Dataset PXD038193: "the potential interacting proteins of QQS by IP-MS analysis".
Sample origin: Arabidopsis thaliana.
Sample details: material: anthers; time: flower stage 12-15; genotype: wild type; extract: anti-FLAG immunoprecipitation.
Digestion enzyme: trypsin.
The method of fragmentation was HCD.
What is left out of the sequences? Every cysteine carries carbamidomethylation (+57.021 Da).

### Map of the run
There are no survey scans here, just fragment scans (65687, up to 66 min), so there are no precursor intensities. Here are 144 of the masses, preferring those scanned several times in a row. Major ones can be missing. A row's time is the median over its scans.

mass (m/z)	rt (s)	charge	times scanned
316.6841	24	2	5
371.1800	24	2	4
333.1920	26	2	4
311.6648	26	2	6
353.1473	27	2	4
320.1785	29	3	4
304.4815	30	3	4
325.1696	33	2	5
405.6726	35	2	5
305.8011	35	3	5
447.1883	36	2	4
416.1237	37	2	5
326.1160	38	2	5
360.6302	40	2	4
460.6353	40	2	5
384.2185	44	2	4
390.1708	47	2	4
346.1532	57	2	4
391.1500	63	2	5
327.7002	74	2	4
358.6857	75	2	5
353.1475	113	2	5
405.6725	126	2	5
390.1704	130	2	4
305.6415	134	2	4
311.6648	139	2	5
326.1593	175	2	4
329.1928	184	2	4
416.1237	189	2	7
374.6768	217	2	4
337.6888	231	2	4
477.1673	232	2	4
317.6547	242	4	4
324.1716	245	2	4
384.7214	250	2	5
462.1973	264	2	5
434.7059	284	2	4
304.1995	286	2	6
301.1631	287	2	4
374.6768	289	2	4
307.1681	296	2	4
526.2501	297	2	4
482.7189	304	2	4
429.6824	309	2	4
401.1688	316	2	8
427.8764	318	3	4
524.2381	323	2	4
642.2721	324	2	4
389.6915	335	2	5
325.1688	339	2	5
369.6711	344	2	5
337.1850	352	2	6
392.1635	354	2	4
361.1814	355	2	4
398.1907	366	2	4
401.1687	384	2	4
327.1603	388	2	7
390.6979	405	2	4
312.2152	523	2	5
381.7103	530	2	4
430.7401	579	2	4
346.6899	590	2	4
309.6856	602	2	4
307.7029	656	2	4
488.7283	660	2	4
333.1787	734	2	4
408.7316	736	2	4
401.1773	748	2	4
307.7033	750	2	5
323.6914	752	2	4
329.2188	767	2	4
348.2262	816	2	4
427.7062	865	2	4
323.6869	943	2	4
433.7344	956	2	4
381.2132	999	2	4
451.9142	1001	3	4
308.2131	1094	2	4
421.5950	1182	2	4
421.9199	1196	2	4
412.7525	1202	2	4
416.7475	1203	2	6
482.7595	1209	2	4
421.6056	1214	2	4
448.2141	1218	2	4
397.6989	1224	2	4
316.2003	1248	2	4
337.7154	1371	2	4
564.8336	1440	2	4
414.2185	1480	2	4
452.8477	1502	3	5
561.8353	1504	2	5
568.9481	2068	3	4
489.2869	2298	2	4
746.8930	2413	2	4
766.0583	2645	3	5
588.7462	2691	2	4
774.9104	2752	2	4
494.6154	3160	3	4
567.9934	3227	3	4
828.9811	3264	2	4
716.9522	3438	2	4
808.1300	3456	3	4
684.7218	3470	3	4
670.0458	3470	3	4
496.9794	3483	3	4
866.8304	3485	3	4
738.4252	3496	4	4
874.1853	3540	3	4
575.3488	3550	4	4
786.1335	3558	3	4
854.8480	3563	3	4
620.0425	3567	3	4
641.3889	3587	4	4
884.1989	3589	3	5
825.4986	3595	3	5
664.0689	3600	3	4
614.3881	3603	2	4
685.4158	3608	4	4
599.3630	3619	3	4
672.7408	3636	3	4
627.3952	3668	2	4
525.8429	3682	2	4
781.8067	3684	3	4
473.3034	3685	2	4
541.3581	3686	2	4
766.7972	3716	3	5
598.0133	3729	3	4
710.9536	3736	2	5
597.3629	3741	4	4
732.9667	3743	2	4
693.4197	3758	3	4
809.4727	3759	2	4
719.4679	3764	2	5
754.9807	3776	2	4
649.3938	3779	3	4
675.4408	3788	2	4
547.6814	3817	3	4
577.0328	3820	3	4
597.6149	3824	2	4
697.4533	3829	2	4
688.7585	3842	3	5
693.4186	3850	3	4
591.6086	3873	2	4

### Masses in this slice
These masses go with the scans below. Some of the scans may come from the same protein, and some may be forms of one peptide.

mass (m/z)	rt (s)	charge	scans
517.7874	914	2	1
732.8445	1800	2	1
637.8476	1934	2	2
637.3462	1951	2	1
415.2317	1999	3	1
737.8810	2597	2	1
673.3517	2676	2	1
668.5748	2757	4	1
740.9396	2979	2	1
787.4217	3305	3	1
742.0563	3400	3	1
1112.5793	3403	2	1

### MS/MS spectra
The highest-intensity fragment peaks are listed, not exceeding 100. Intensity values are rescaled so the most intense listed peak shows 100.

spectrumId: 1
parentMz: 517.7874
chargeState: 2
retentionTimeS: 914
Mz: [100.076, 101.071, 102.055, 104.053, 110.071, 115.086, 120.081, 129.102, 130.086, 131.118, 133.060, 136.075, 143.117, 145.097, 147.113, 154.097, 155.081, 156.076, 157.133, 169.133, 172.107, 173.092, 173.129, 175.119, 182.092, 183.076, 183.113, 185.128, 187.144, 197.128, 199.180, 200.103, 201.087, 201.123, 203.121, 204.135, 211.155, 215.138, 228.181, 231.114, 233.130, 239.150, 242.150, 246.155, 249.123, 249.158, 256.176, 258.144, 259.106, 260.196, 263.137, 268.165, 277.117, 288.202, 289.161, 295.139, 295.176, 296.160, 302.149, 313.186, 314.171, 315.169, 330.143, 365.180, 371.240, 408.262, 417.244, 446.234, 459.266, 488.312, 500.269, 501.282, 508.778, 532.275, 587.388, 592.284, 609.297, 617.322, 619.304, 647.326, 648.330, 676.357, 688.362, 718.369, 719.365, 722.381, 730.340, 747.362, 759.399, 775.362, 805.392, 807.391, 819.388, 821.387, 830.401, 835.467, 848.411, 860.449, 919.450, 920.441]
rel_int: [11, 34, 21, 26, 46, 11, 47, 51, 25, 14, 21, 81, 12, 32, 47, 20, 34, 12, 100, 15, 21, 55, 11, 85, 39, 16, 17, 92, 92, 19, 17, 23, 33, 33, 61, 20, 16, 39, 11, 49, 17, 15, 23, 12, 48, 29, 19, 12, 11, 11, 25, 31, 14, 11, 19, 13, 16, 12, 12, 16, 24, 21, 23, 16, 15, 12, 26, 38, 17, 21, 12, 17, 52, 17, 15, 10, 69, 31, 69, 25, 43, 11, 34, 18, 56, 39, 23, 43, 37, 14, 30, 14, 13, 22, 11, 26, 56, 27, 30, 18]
First choice: QALLYNQGK, confident, 99%
Source protein: Glutamyl-tRNA(Gln) amidotransferase subunit B, chloroplastic/mitochondrial (GATB, Q9FV81)
Labelled peaks:
- Y immonium, 136.075
- y5, 609.297
- parent-H2O++, 508.778
- y1-H2O, 129.102
- y1, 147.113
- b2-H2O, 182.092
- y6, 722.381
- y4, 446.234
- a1, 101.071
- y7, 835.467
- y1-NH3, 130.086
- b2, 200.103
- a2, 172.107
- y3-NH3, 315.169
- y2, 204.135
- b3-H2O, 295.176
- b3, 313.186
- b2-NH3, 183.076
- b4-H2O, 408.262
- b3-NH3, 296.160
Further peaks fit a co-eluting peptide: LAEAGMNVAR (2+), giving y1 175.119, b2 185.128, y2 246.155, b3 314.171, y4 459.266, y6 647.326, y7 718.369

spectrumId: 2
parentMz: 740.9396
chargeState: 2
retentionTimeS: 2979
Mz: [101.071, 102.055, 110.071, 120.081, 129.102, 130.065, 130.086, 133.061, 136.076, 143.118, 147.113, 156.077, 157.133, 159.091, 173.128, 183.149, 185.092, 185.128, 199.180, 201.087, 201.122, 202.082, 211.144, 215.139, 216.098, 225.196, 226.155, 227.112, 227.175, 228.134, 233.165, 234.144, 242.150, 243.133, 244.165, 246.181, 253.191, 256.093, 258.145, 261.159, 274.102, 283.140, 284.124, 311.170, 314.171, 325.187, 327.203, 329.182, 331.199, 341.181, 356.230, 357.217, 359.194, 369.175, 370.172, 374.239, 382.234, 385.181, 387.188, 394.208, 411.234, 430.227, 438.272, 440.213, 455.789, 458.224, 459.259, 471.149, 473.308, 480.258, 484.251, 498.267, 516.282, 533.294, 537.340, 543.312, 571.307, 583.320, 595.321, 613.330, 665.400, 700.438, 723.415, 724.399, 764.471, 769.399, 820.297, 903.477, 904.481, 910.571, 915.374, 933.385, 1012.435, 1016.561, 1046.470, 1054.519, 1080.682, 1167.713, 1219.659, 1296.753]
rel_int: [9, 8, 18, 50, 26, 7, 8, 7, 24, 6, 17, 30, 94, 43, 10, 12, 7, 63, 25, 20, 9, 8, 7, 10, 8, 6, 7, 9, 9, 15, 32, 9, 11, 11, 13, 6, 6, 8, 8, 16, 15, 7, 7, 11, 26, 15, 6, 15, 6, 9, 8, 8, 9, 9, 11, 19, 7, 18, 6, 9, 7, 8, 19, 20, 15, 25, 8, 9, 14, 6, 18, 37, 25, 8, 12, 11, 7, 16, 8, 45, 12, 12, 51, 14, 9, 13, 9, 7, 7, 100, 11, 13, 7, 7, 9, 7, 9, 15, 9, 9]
First choice: AIESGLPINLVQVK, confident, 99%
Source protein: UDP-glycosyltransferase 73C5 (UGT73C5, Q9ZQ94) (or a close relative)
Labelled peaks:
- y8, 910.571
- a2, 157.133
- b2, 185.128
- y1-H2O, 129.102
- b3, 314.171
- b5, 458.224
- b5-H2O, 440.213
- y3, 374.239
- int. LPIN, 438.272
- y1, 147.113
- y8++, 455.789
- y11, 1167.713
- int. ESG, 274.102
- int. PIN, 325.187
- y4, 473.308
- int. PINLVQ, 665.400
- y6, 700.438
- int. PINLV, 537.340
- a6, 543.312
- y10, 1080.682
- y12, 1296.753
- Q immonium, 101.071
- E immonium, 102.055
- y1-NH3, 130.086
- int. SGL, 258.145
- y3-H2O, 356.230
- int. ESG-H2O, 256.093
- a5, 430.227
- b6, 571.307
- y2, 246.181
- int. IESG, 387.188
- int. NLV, 327.203

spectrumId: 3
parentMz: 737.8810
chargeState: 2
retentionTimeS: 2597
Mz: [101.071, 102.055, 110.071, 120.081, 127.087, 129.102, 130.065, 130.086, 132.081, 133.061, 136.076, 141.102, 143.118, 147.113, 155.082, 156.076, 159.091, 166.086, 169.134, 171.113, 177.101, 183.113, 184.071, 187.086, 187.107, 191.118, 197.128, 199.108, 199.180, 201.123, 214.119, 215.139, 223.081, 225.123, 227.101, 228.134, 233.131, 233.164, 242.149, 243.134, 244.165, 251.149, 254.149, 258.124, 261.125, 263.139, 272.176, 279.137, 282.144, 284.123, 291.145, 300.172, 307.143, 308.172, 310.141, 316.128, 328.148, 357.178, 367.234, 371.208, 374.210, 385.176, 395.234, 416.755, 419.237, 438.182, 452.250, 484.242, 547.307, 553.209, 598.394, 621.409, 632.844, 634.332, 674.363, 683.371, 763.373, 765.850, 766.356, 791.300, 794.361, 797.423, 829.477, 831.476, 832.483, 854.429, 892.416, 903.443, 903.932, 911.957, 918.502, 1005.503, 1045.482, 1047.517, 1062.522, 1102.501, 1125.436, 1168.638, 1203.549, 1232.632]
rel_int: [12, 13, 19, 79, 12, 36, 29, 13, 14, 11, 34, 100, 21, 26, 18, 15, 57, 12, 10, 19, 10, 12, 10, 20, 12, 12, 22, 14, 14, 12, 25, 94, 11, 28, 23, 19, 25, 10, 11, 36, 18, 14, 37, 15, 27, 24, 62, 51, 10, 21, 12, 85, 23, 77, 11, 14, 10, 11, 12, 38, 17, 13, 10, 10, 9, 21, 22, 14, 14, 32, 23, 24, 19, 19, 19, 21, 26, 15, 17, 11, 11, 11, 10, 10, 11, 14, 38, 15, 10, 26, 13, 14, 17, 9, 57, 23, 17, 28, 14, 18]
First choice: ELGLGLEESQRPF, confident, 99%
Source protein: UDP-glycosyltransferase 73C5 (UGT73C5, Q9ZQ94) (or a close relative)
Labelled peaks:
- a2, 215.139
- F immonium, 120.081
- y9, 1062.522
- y7, 892.416
- b2, 243.134
- b2-H2O, 225.123
- y6, 763.373
- y2, 263.139
- b5-H2O, 452.250
- y5, 634.332
- int. GLG, 228.134
- y11, 1232.632
- y8, 1005.503
- a1, 102.055
- Q immonium, 101.071
- y1, 166.086
- b3-H2O, 282.144
- y3, 419.237

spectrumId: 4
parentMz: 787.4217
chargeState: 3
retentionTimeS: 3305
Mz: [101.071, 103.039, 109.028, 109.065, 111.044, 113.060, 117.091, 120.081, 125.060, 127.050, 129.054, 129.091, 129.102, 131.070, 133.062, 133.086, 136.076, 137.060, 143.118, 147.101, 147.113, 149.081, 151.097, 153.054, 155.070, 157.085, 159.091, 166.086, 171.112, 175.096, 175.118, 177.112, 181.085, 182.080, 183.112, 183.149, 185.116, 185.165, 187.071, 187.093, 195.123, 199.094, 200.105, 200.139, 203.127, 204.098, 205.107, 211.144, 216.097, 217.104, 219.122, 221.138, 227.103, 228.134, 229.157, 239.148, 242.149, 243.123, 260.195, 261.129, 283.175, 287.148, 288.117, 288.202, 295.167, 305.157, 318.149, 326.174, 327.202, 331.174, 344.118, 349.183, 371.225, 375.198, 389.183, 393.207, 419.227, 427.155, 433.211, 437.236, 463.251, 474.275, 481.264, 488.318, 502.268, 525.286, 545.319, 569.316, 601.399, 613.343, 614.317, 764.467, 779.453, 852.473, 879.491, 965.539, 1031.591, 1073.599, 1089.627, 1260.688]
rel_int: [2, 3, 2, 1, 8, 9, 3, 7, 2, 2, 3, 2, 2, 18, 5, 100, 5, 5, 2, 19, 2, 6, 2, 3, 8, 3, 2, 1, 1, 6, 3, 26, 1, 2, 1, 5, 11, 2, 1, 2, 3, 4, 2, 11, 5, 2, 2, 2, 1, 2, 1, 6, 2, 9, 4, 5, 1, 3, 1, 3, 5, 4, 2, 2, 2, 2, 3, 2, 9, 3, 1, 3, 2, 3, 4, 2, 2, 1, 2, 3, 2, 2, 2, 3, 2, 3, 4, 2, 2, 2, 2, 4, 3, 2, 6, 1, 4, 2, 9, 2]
First choice: NLVSEAVTSAGAGNPIDYLSILR, probable, 90%
Source protein: Uncharacterized protein (At4g37330, A0A654FWD7)
Labelled peaks:
- a2, 200.139
- b2, 228.134
- b3, 327.202
- y9, 1089.627
- y7, 879.491
- Y immonium, 136.076
- y9++, 545.319
- y6, 764.467
- y4, 488.318
- y1, 175.118
- y11, 1260.688
- b6, 614.317
- y2, 288.202
- y5, 601.399

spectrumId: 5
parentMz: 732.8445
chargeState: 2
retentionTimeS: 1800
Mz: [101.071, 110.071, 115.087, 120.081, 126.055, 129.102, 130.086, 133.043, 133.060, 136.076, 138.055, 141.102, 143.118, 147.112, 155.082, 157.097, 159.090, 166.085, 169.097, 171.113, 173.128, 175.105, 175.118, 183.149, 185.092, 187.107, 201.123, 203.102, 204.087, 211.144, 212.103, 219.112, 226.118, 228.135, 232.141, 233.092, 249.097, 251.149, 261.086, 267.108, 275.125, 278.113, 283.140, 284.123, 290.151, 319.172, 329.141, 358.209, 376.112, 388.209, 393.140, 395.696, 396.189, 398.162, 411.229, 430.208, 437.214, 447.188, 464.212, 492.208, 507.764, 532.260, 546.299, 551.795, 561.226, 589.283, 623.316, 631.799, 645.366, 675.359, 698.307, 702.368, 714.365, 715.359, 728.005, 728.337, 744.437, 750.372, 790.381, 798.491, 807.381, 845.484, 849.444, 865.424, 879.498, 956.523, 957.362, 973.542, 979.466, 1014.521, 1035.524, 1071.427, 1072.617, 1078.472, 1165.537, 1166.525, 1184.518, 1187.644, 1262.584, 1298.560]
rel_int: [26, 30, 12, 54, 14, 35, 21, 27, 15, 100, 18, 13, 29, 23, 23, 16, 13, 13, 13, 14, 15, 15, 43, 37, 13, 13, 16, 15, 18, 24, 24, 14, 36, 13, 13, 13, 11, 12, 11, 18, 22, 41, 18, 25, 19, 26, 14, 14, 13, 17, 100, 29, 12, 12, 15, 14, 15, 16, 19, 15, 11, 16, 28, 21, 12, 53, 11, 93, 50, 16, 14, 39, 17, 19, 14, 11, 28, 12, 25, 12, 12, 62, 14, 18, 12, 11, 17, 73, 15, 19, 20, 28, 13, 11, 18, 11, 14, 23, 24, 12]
First choice: TTPGENYIGGNWR, confident, 99%
Source protein: D-aminoacyl-tRNA deacylase (GEK1, Q9ZPQ3)
Labelled peaks:
- Y immonium, 136.076
- y11++, 631.799
- y5, 589.283
- y1, 175.118
- y6, 702.368
- int. PGE, 284.123
- y11, 1262.584
- y10, 1165.537
- y7, 865.424
- y4, 532.260
- y8, 979.466
- b2, 203.102
- a2, 175.105
- int. IGG, 228.135
- b2-H2O, 185.092
- W immonium, 159.090
- int. PGEN, 398.162
- int. PGENY, 561.226

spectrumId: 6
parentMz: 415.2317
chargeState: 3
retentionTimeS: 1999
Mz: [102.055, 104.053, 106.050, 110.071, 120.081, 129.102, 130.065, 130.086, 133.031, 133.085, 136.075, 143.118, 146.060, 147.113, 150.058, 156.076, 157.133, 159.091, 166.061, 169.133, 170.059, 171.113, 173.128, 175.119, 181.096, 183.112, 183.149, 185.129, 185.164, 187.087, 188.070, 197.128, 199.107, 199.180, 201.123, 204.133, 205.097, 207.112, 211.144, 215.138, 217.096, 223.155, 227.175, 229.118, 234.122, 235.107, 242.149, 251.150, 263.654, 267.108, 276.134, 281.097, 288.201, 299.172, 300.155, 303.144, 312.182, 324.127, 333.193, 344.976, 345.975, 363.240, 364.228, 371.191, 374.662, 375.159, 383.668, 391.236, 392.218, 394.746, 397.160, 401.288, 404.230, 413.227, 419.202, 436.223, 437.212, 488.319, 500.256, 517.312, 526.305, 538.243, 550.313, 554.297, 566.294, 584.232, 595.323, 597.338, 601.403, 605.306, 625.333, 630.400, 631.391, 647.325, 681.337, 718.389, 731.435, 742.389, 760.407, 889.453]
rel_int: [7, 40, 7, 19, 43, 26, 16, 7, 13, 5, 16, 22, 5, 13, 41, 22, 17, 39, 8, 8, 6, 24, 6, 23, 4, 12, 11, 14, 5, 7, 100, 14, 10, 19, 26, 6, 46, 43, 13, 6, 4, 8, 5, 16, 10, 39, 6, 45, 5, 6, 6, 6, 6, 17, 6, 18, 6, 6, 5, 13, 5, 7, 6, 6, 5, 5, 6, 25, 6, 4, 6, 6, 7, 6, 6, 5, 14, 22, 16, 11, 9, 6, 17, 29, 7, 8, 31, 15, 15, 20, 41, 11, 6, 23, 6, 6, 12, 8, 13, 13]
First choice: IAAVEIFSTHR, confident, 99%
Source protein: Uncharacterized protein (At4g37330, A0A654FWD7)
Labelled peaks:
- F immonium, 120.081
- y3++, 207.112
- y5, 647.325
- y1, 175.119
- H immonium, 110.071
- a2, 157.133
- y4, 500.256
- b2, 185.129
- y7, 889.453
- y6, 760.407
- y6-H2O, 742.389
- E immonium, 102.055
- y3, 413.227
- y2, 312.182
- y7-H2O++, 436.223

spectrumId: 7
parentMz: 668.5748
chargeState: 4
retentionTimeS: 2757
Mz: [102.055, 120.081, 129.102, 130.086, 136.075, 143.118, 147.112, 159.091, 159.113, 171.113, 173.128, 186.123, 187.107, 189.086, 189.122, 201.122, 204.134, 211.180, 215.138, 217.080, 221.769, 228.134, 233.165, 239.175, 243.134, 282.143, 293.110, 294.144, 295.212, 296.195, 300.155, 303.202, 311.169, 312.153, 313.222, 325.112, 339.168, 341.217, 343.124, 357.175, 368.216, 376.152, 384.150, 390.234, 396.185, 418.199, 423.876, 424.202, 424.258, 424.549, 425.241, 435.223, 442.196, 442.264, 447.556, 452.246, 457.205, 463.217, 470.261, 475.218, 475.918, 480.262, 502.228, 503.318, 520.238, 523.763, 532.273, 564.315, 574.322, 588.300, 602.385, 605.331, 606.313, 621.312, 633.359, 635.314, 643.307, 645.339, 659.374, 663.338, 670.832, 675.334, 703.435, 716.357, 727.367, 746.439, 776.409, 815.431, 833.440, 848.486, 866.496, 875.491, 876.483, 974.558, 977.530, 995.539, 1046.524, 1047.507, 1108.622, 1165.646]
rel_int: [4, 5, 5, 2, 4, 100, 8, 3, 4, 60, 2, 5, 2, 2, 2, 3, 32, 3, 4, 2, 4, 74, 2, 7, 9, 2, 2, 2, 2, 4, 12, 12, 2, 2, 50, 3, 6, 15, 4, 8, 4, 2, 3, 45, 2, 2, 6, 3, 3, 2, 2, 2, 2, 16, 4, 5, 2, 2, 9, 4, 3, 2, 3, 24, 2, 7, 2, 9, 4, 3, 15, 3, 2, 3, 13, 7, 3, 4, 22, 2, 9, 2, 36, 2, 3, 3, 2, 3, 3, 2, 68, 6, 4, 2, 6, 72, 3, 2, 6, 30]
First choice: none found
Several fragments fit a peptide of similar m/z: GLGLEYTVISVGK (2+), giving y1 147.112, b2 171.113, y2 204.134, b3 228.134, y3 303.202, b4 341.217, y4 390.234, b5 470.261, y5 503.318, y6 602.385, y7 703.435, b8 833.440, y8 866.496, y9 995.539, y10 1108.622, y11 1165.646

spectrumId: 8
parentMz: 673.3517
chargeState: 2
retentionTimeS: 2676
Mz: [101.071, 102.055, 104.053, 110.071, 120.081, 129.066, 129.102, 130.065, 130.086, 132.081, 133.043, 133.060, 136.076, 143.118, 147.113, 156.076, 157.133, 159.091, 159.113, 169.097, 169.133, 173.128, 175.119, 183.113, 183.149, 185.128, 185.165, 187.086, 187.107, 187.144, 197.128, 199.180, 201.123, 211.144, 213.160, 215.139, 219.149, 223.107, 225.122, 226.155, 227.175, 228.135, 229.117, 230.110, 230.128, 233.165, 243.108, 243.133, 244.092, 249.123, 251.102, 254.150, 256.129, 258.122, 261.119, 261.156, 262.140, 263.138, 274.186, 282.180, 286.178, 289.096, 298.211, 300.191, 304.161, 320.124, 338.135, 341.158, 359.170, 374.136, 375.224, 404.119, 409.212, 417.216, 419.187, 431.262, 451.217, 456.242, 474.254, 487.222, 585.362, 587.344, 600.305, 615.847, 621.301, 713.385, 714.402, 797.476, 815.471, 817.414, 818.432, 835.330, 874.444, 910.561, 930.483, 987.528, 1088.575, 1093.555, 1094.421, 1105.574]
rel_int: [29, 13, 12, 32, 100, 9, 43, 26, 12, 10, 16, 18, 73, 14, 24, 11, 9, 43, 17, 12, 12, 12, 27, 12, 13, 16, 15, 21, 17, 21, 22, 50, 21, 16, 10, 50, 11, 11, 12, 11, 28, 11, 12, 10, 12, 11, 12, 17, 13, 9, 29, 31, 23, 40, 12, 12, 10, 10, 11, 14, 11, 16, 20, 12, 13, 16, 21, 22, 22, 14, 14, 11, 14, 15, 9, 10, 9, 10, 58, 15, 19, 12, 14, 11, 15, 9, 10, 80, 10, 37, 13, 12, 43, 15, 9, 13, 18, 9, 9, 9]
First choice: AWTIGPVSLCNK, confident, 99%
Source protein: UDP-glycosyltransferase 73C5 (UGT73C5, Q9ZQ94) (or a close relative)
Labelled peaks:
- y8, 874.444
- W immonium, 159.091
- y1-H2O, 129.102
- b2, 258.122
- y7, 817.414
- y1, 147.113
- b3-H2O, 341.158
- b3, 359.170
- y10, 1088.575
- C(cam) immonium, 133.043
- y5, 621.301
- y7++, 409.212
- y9, 987.528
- y1-NH3, 130.086
- y2, 261.156
- a2, 230.128

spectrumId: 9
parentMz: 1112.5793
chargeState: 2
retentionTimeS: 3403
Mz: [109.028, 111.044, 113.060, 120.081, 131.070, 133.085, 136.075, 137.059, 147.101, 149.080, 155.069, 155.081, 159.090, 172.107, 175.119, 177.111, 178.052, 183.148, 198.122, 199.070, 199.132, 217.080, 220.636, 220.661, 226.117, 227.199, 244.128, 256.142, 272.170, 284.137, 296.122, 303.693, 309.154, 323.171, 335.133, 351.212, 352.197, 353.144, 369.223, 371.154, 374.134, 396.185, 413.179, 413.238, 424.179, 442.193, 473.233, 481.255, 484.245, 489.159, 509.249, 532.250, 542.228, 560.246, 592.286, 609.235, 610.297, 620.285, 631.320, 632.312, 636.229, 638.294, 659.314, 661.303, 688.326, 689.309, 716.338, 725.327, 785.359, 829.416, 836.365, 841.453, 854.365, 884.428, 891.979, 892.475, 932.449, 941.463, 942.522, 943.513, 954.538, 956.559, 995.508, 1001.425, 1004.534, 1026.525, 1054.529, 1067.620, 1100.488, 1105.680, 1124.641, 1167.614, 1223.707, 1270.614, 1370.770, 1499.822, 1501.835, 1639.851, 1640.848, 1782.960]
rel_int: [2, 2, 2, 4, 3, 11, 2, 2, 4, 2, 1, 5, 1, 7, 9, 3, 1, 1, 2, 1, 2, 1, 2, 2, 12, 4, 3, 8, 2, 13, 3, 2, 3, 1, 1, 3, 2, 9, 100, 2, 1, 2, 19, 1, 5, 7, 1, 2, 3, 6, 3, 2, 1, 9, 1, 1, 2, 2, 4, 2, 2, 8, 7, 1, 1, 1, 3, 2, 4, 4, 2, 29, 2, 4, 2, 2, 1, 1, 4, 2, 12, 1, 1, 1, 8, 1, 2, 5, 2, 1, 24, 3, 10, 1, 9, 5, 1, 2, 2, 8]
First choice: ESPGAPWEFVGLLPLFDPPR, confident, 99%
Source protein: ATPase 2, plasma membrane-type (AHA2, P19456)
Labelled peaks:
- y3, 369.223
- y7, 841.453
- y10, 1124.641
- int. PWE, 413.179
- int. PW, 284.137
- int. PGA, 226.117
- y8, 954.538
- y11, 1223.707
- int. PWEF, 560.246
- y1, 175.119
- b4-H2O, 353.144
- y12, 1370.770
- int. PGAPWE, 638.294
- y18++, 1004.534
- int. PW-CO, 256.142
- y15, 1782.960
- int. PWEFV, 659.314
- b5, 442.193
- int. PG, 155.081
- y13, 1499.822
- b5-H2O, 424.179
- y9, 1067.620
- F immonium, 120.081
- y5, 631.320
- b3-H2O, 296.122
- int. PGAPW, 509.249
- y4, 484.245
- y3-H2O, 351.212
- int. PWEFVG, 716.338
- y15++ iso1, 892.475
- b4, 371.154
- b8-H2O, 836.365
- y2, 272.170
- y3-NH3, 352.197
- y15++, 891.979
- b10, 1100.488
- b8, 854.365
- b7, 725.327
- b12, 1270.614
- W immonium, 159.090
- b9, 1001.425
- b2-H2O, 199.070
- b2, 217.080
- int. PGAP, 323.171

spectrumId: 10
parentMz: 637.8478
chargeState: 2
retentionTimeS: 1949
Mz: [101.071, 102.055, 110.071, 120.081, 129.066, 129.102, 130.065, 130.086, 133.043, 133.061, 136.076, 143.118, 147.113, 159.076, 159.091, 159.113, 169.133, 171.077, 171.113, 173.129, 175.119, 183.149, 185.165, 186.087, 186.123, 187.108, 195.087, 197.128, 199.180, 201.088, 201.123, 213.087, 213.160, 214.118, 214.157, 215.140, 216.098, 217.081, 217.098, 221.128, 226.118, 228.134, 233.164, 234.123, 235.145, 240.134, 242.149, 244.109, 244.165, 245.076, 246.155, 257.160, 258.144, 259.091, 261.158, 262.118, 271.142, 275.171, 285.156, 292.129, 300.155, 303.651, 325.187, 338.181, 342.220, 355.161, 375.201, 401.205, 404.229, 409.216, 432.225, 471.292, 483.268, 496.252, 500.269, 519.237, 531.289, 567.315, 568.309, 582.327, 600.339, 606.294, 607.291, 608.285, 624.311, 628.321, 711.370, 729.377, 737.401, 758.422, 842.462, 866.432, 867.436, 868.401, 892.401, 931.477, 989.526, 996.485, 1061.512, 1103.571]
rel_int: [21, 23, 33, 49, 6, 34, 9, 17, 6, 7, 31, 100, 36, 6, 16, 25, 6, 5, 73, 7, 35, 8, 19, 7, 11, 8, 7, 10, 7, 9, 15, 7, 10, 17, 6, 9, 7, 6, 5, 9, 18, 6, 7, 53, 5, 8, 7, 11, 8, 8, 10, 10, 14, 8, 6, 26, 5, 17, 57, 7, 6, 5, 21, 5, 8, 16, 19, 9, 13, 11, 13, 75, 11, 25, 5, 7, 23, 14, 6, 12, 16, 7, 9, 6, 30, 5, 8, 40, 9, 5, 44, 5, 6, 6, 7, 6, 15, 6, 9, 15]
First choice: AVNFLEEPVQK with an M+1 precursor, confident, 99%
Source protein: UDP-glycosyltransferase 73C5 (UGT73C5, Q9ZQ94)
Labelled peaks:
- a2, 143.118
- y4, 471.292
- b2, 171.113
- b3, 285.156
- F immonium, 120.081
- y7, 842.462
- y6, 729.377
- y1, 147.113
- y1-H2O, 129.102
- E immonium, 102.055
- int. PVQ, 325.187
- Q immonium, 101.071
- int. NFL, 375.201
- y2, 275.171
- y1-NH3, 130.086
- y5, 600.339
- y9, 1103.571
- y8, 989.526
- y2-NH3, 258.144
- b4, 432.225
- a4, 404.229
- y5-H2O, 582.327
- a3, 257.160
- y6-H2O, 711.370

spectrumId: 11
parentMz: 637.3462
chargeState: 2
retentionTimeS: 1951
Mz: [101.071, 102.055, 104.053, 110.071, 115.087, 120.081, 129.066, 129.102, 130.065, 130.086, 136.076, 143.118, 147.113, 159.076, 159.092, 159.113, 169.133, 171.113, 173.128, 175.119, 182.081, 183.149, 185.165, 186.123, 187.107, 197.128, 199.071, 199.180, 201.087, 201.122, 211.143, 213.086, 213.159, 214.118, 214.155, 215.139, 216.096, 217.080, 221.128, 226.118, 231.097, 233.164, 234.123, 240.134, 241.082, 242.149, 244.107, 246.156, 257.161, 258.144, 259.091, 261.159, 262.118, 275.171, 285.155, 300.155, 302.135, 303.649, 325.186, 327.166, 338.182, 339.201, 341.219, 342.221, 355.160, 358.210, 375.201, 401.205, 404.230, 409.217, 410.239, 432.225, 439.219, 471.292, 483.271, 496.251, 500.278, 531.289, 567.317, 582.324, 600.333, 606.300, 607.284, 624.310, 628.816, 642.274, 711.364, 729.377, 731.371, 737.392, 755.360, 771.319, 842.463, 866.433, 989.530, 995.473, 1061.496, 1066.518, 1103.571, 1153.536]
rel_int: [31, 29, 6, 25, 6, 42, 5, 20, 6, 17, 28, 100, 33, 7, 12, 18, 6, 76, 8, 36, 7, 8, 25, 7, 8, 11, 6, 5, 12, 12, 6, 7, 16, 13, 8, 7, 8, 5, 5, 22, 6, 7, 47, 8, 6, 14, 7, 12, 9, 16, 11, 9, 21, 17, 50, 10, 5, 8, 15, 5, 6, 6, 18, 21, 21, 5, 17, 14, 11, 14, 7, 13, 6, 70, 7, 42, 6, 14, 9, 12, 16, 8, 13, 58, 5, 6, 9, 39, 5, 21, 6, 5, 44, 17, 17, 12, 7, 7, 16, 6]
First choice: AVNFLEEPVQK, confident, 99%
Source protein: UDP-glycosyltransferase 73C5 (UGT73C5, Q9ZQ94)
Labelled peaks:
- a2, 143.118
- b2, 171.113
- y4, 471.292
- b3, 285.155
- y7, 842.463
- F immonium, 120.081
- y6, 729.377
- y1, 147.113
- Q immonium, 101.071
- E immonium, 102.055
- y1-H2O, 129.102
- int. NFL, 375.201
- y1-NH3, 130.086
- y2, 275.171
- y8, 989.530
- y5, 600.333
- y9, 1103.571
- y2-NH3, 258.144
- int. PVQ, 325.186
- b4, 432.225
- y5-H2O, 582.324
- a4, 404.230
- a3, 257.161
- y6-H2O, 711.364
Further peaks fit a co-eluting peptide: VAETPQESAEEIQSYAR (3+), giving y1 175.119, y2 246.156, b3 300.155, b4 401.205, y3 409.217, y4 496.251, y5 624.310, y6 737.392, b7 755.360, y7 866.433, y8 995.473, y9 1066.518

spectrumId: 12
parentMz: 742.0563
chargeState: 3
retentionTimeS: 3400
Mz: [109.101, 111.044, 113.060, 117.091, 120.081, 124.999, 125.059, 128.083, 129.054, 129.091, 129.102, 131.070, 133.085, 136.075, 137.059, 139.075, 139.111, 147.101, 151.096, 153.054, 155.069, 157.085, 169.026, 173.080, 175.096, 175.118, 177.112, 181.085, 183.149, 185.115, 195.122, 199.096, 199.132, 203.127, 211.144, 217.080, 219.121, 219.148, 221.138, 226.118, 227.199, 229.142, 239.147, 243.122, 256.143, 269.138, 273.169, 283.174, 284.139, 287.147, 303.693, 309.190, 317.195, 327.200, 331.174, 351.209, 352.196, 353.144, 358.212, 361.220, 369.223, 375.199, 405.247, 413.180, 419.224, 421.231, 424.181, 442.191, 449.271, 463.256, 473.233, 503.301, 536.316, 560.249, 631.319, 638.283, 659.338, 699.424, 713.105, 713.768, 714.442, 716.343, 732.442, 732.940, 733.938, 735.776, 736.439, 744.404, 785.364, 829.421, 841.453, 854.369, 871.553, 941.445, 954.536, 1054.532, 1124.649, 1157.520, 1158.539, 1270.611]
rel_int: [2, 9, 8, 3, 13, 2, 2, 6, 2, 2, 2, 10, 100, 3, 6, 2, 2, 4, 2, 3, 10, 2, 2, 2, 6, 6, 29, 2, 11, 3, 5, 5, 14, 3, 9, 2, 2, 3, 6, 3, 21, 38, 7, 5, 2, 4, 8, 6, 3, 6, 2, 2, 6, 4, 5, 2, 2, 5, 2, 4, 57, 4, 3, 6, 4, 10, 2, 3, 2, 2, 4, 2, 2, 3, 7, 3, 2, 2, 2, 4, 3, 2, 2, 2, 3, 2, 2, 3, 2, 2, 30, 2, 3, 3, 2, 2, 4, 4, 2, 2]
The same neutral mass as scan 9, at another charge and at about the same time. Shared peaks include scan 9's b8, b12, y1, y3, y5, y7, y8 and y10.
First choice: ESPGAPWEFVGLLPLFDPPR, confident, 99%
Source protein: ATPase 2, plasma membrane-type (AHA2, P19456)
Labelled peaks:
- y3, 369.223
- y7, 841.453
- F immonium, 120.081
- y7++, 421.231
- y5, 631.319
- y1, 175.118
- int. PWE, 413.180
- b4-H2O, 353.144
- y10, 1124.649
- b11, 1157.520
- int. PGA, 226.118
- int. PWEF, 560.249
- b5, 442.191
- y3++, 185.115
- y6, 744.404
- y8, 954.536
- b8, 854.369
- y3-NH3, 352.196
- b12, 1270.611
- b5-H2O, 424.181
- int. PWEFVG, 716.343
- b2, 217.080
- int. PLF, 358.212

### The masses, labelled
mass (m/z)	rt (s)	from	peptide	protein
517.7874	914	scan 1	QALLYNQGK	GATB
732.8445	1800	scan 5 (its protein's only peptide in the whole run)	TTPGENYIGGNWR	GEK1 (rests on one peptide)
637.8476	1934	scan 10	AVNFLEEPVQK with an M+1 precursor	UGT73C5
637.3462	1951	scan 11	AVNFLEEPVQK	UGT73C5
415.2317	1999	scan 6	IAAVEIFSTHR	Uncharacterized protein (A0A654FWD7)
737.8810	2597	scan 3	ELGLGLEESQRPF	UGT73C5 (or a close relative)
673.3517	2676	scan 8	AWTIGPVSLCNK	UGT73C5 (or a close relative)
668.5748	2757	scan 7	unknown	-
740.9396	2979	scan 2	AIESGLPINLVQVK	UGT73C5 (or a close relative)
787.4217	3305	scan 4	NLVSEAVTSAGAGNPIDYLSILR	Uncharacterized protein (A0A654FWD7)
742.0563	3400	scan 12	ESPGAPWEFVGLLPLFDPPR	AHA2
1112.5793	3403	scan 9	ESPGAPWEFVGLLPLFDPPR	AHA2

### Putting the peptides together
- Scans 2, 3, 8, 10 and 11: 4 peptides of UDP-glycosyltransferase 73C5 (UGT73C5, Q9ZQ94). These scans cover residues 60-73, 103-113, 247-258 and 307-319 of its 495 residues. 3 of the peptides could also come from a close relative.
- Scans 4 and 6: 2 peptides of Uncharacterized protein (At4g37330, A0A654FWD7). These scans cover residues 132-142 and 208-230 of its 492 residues.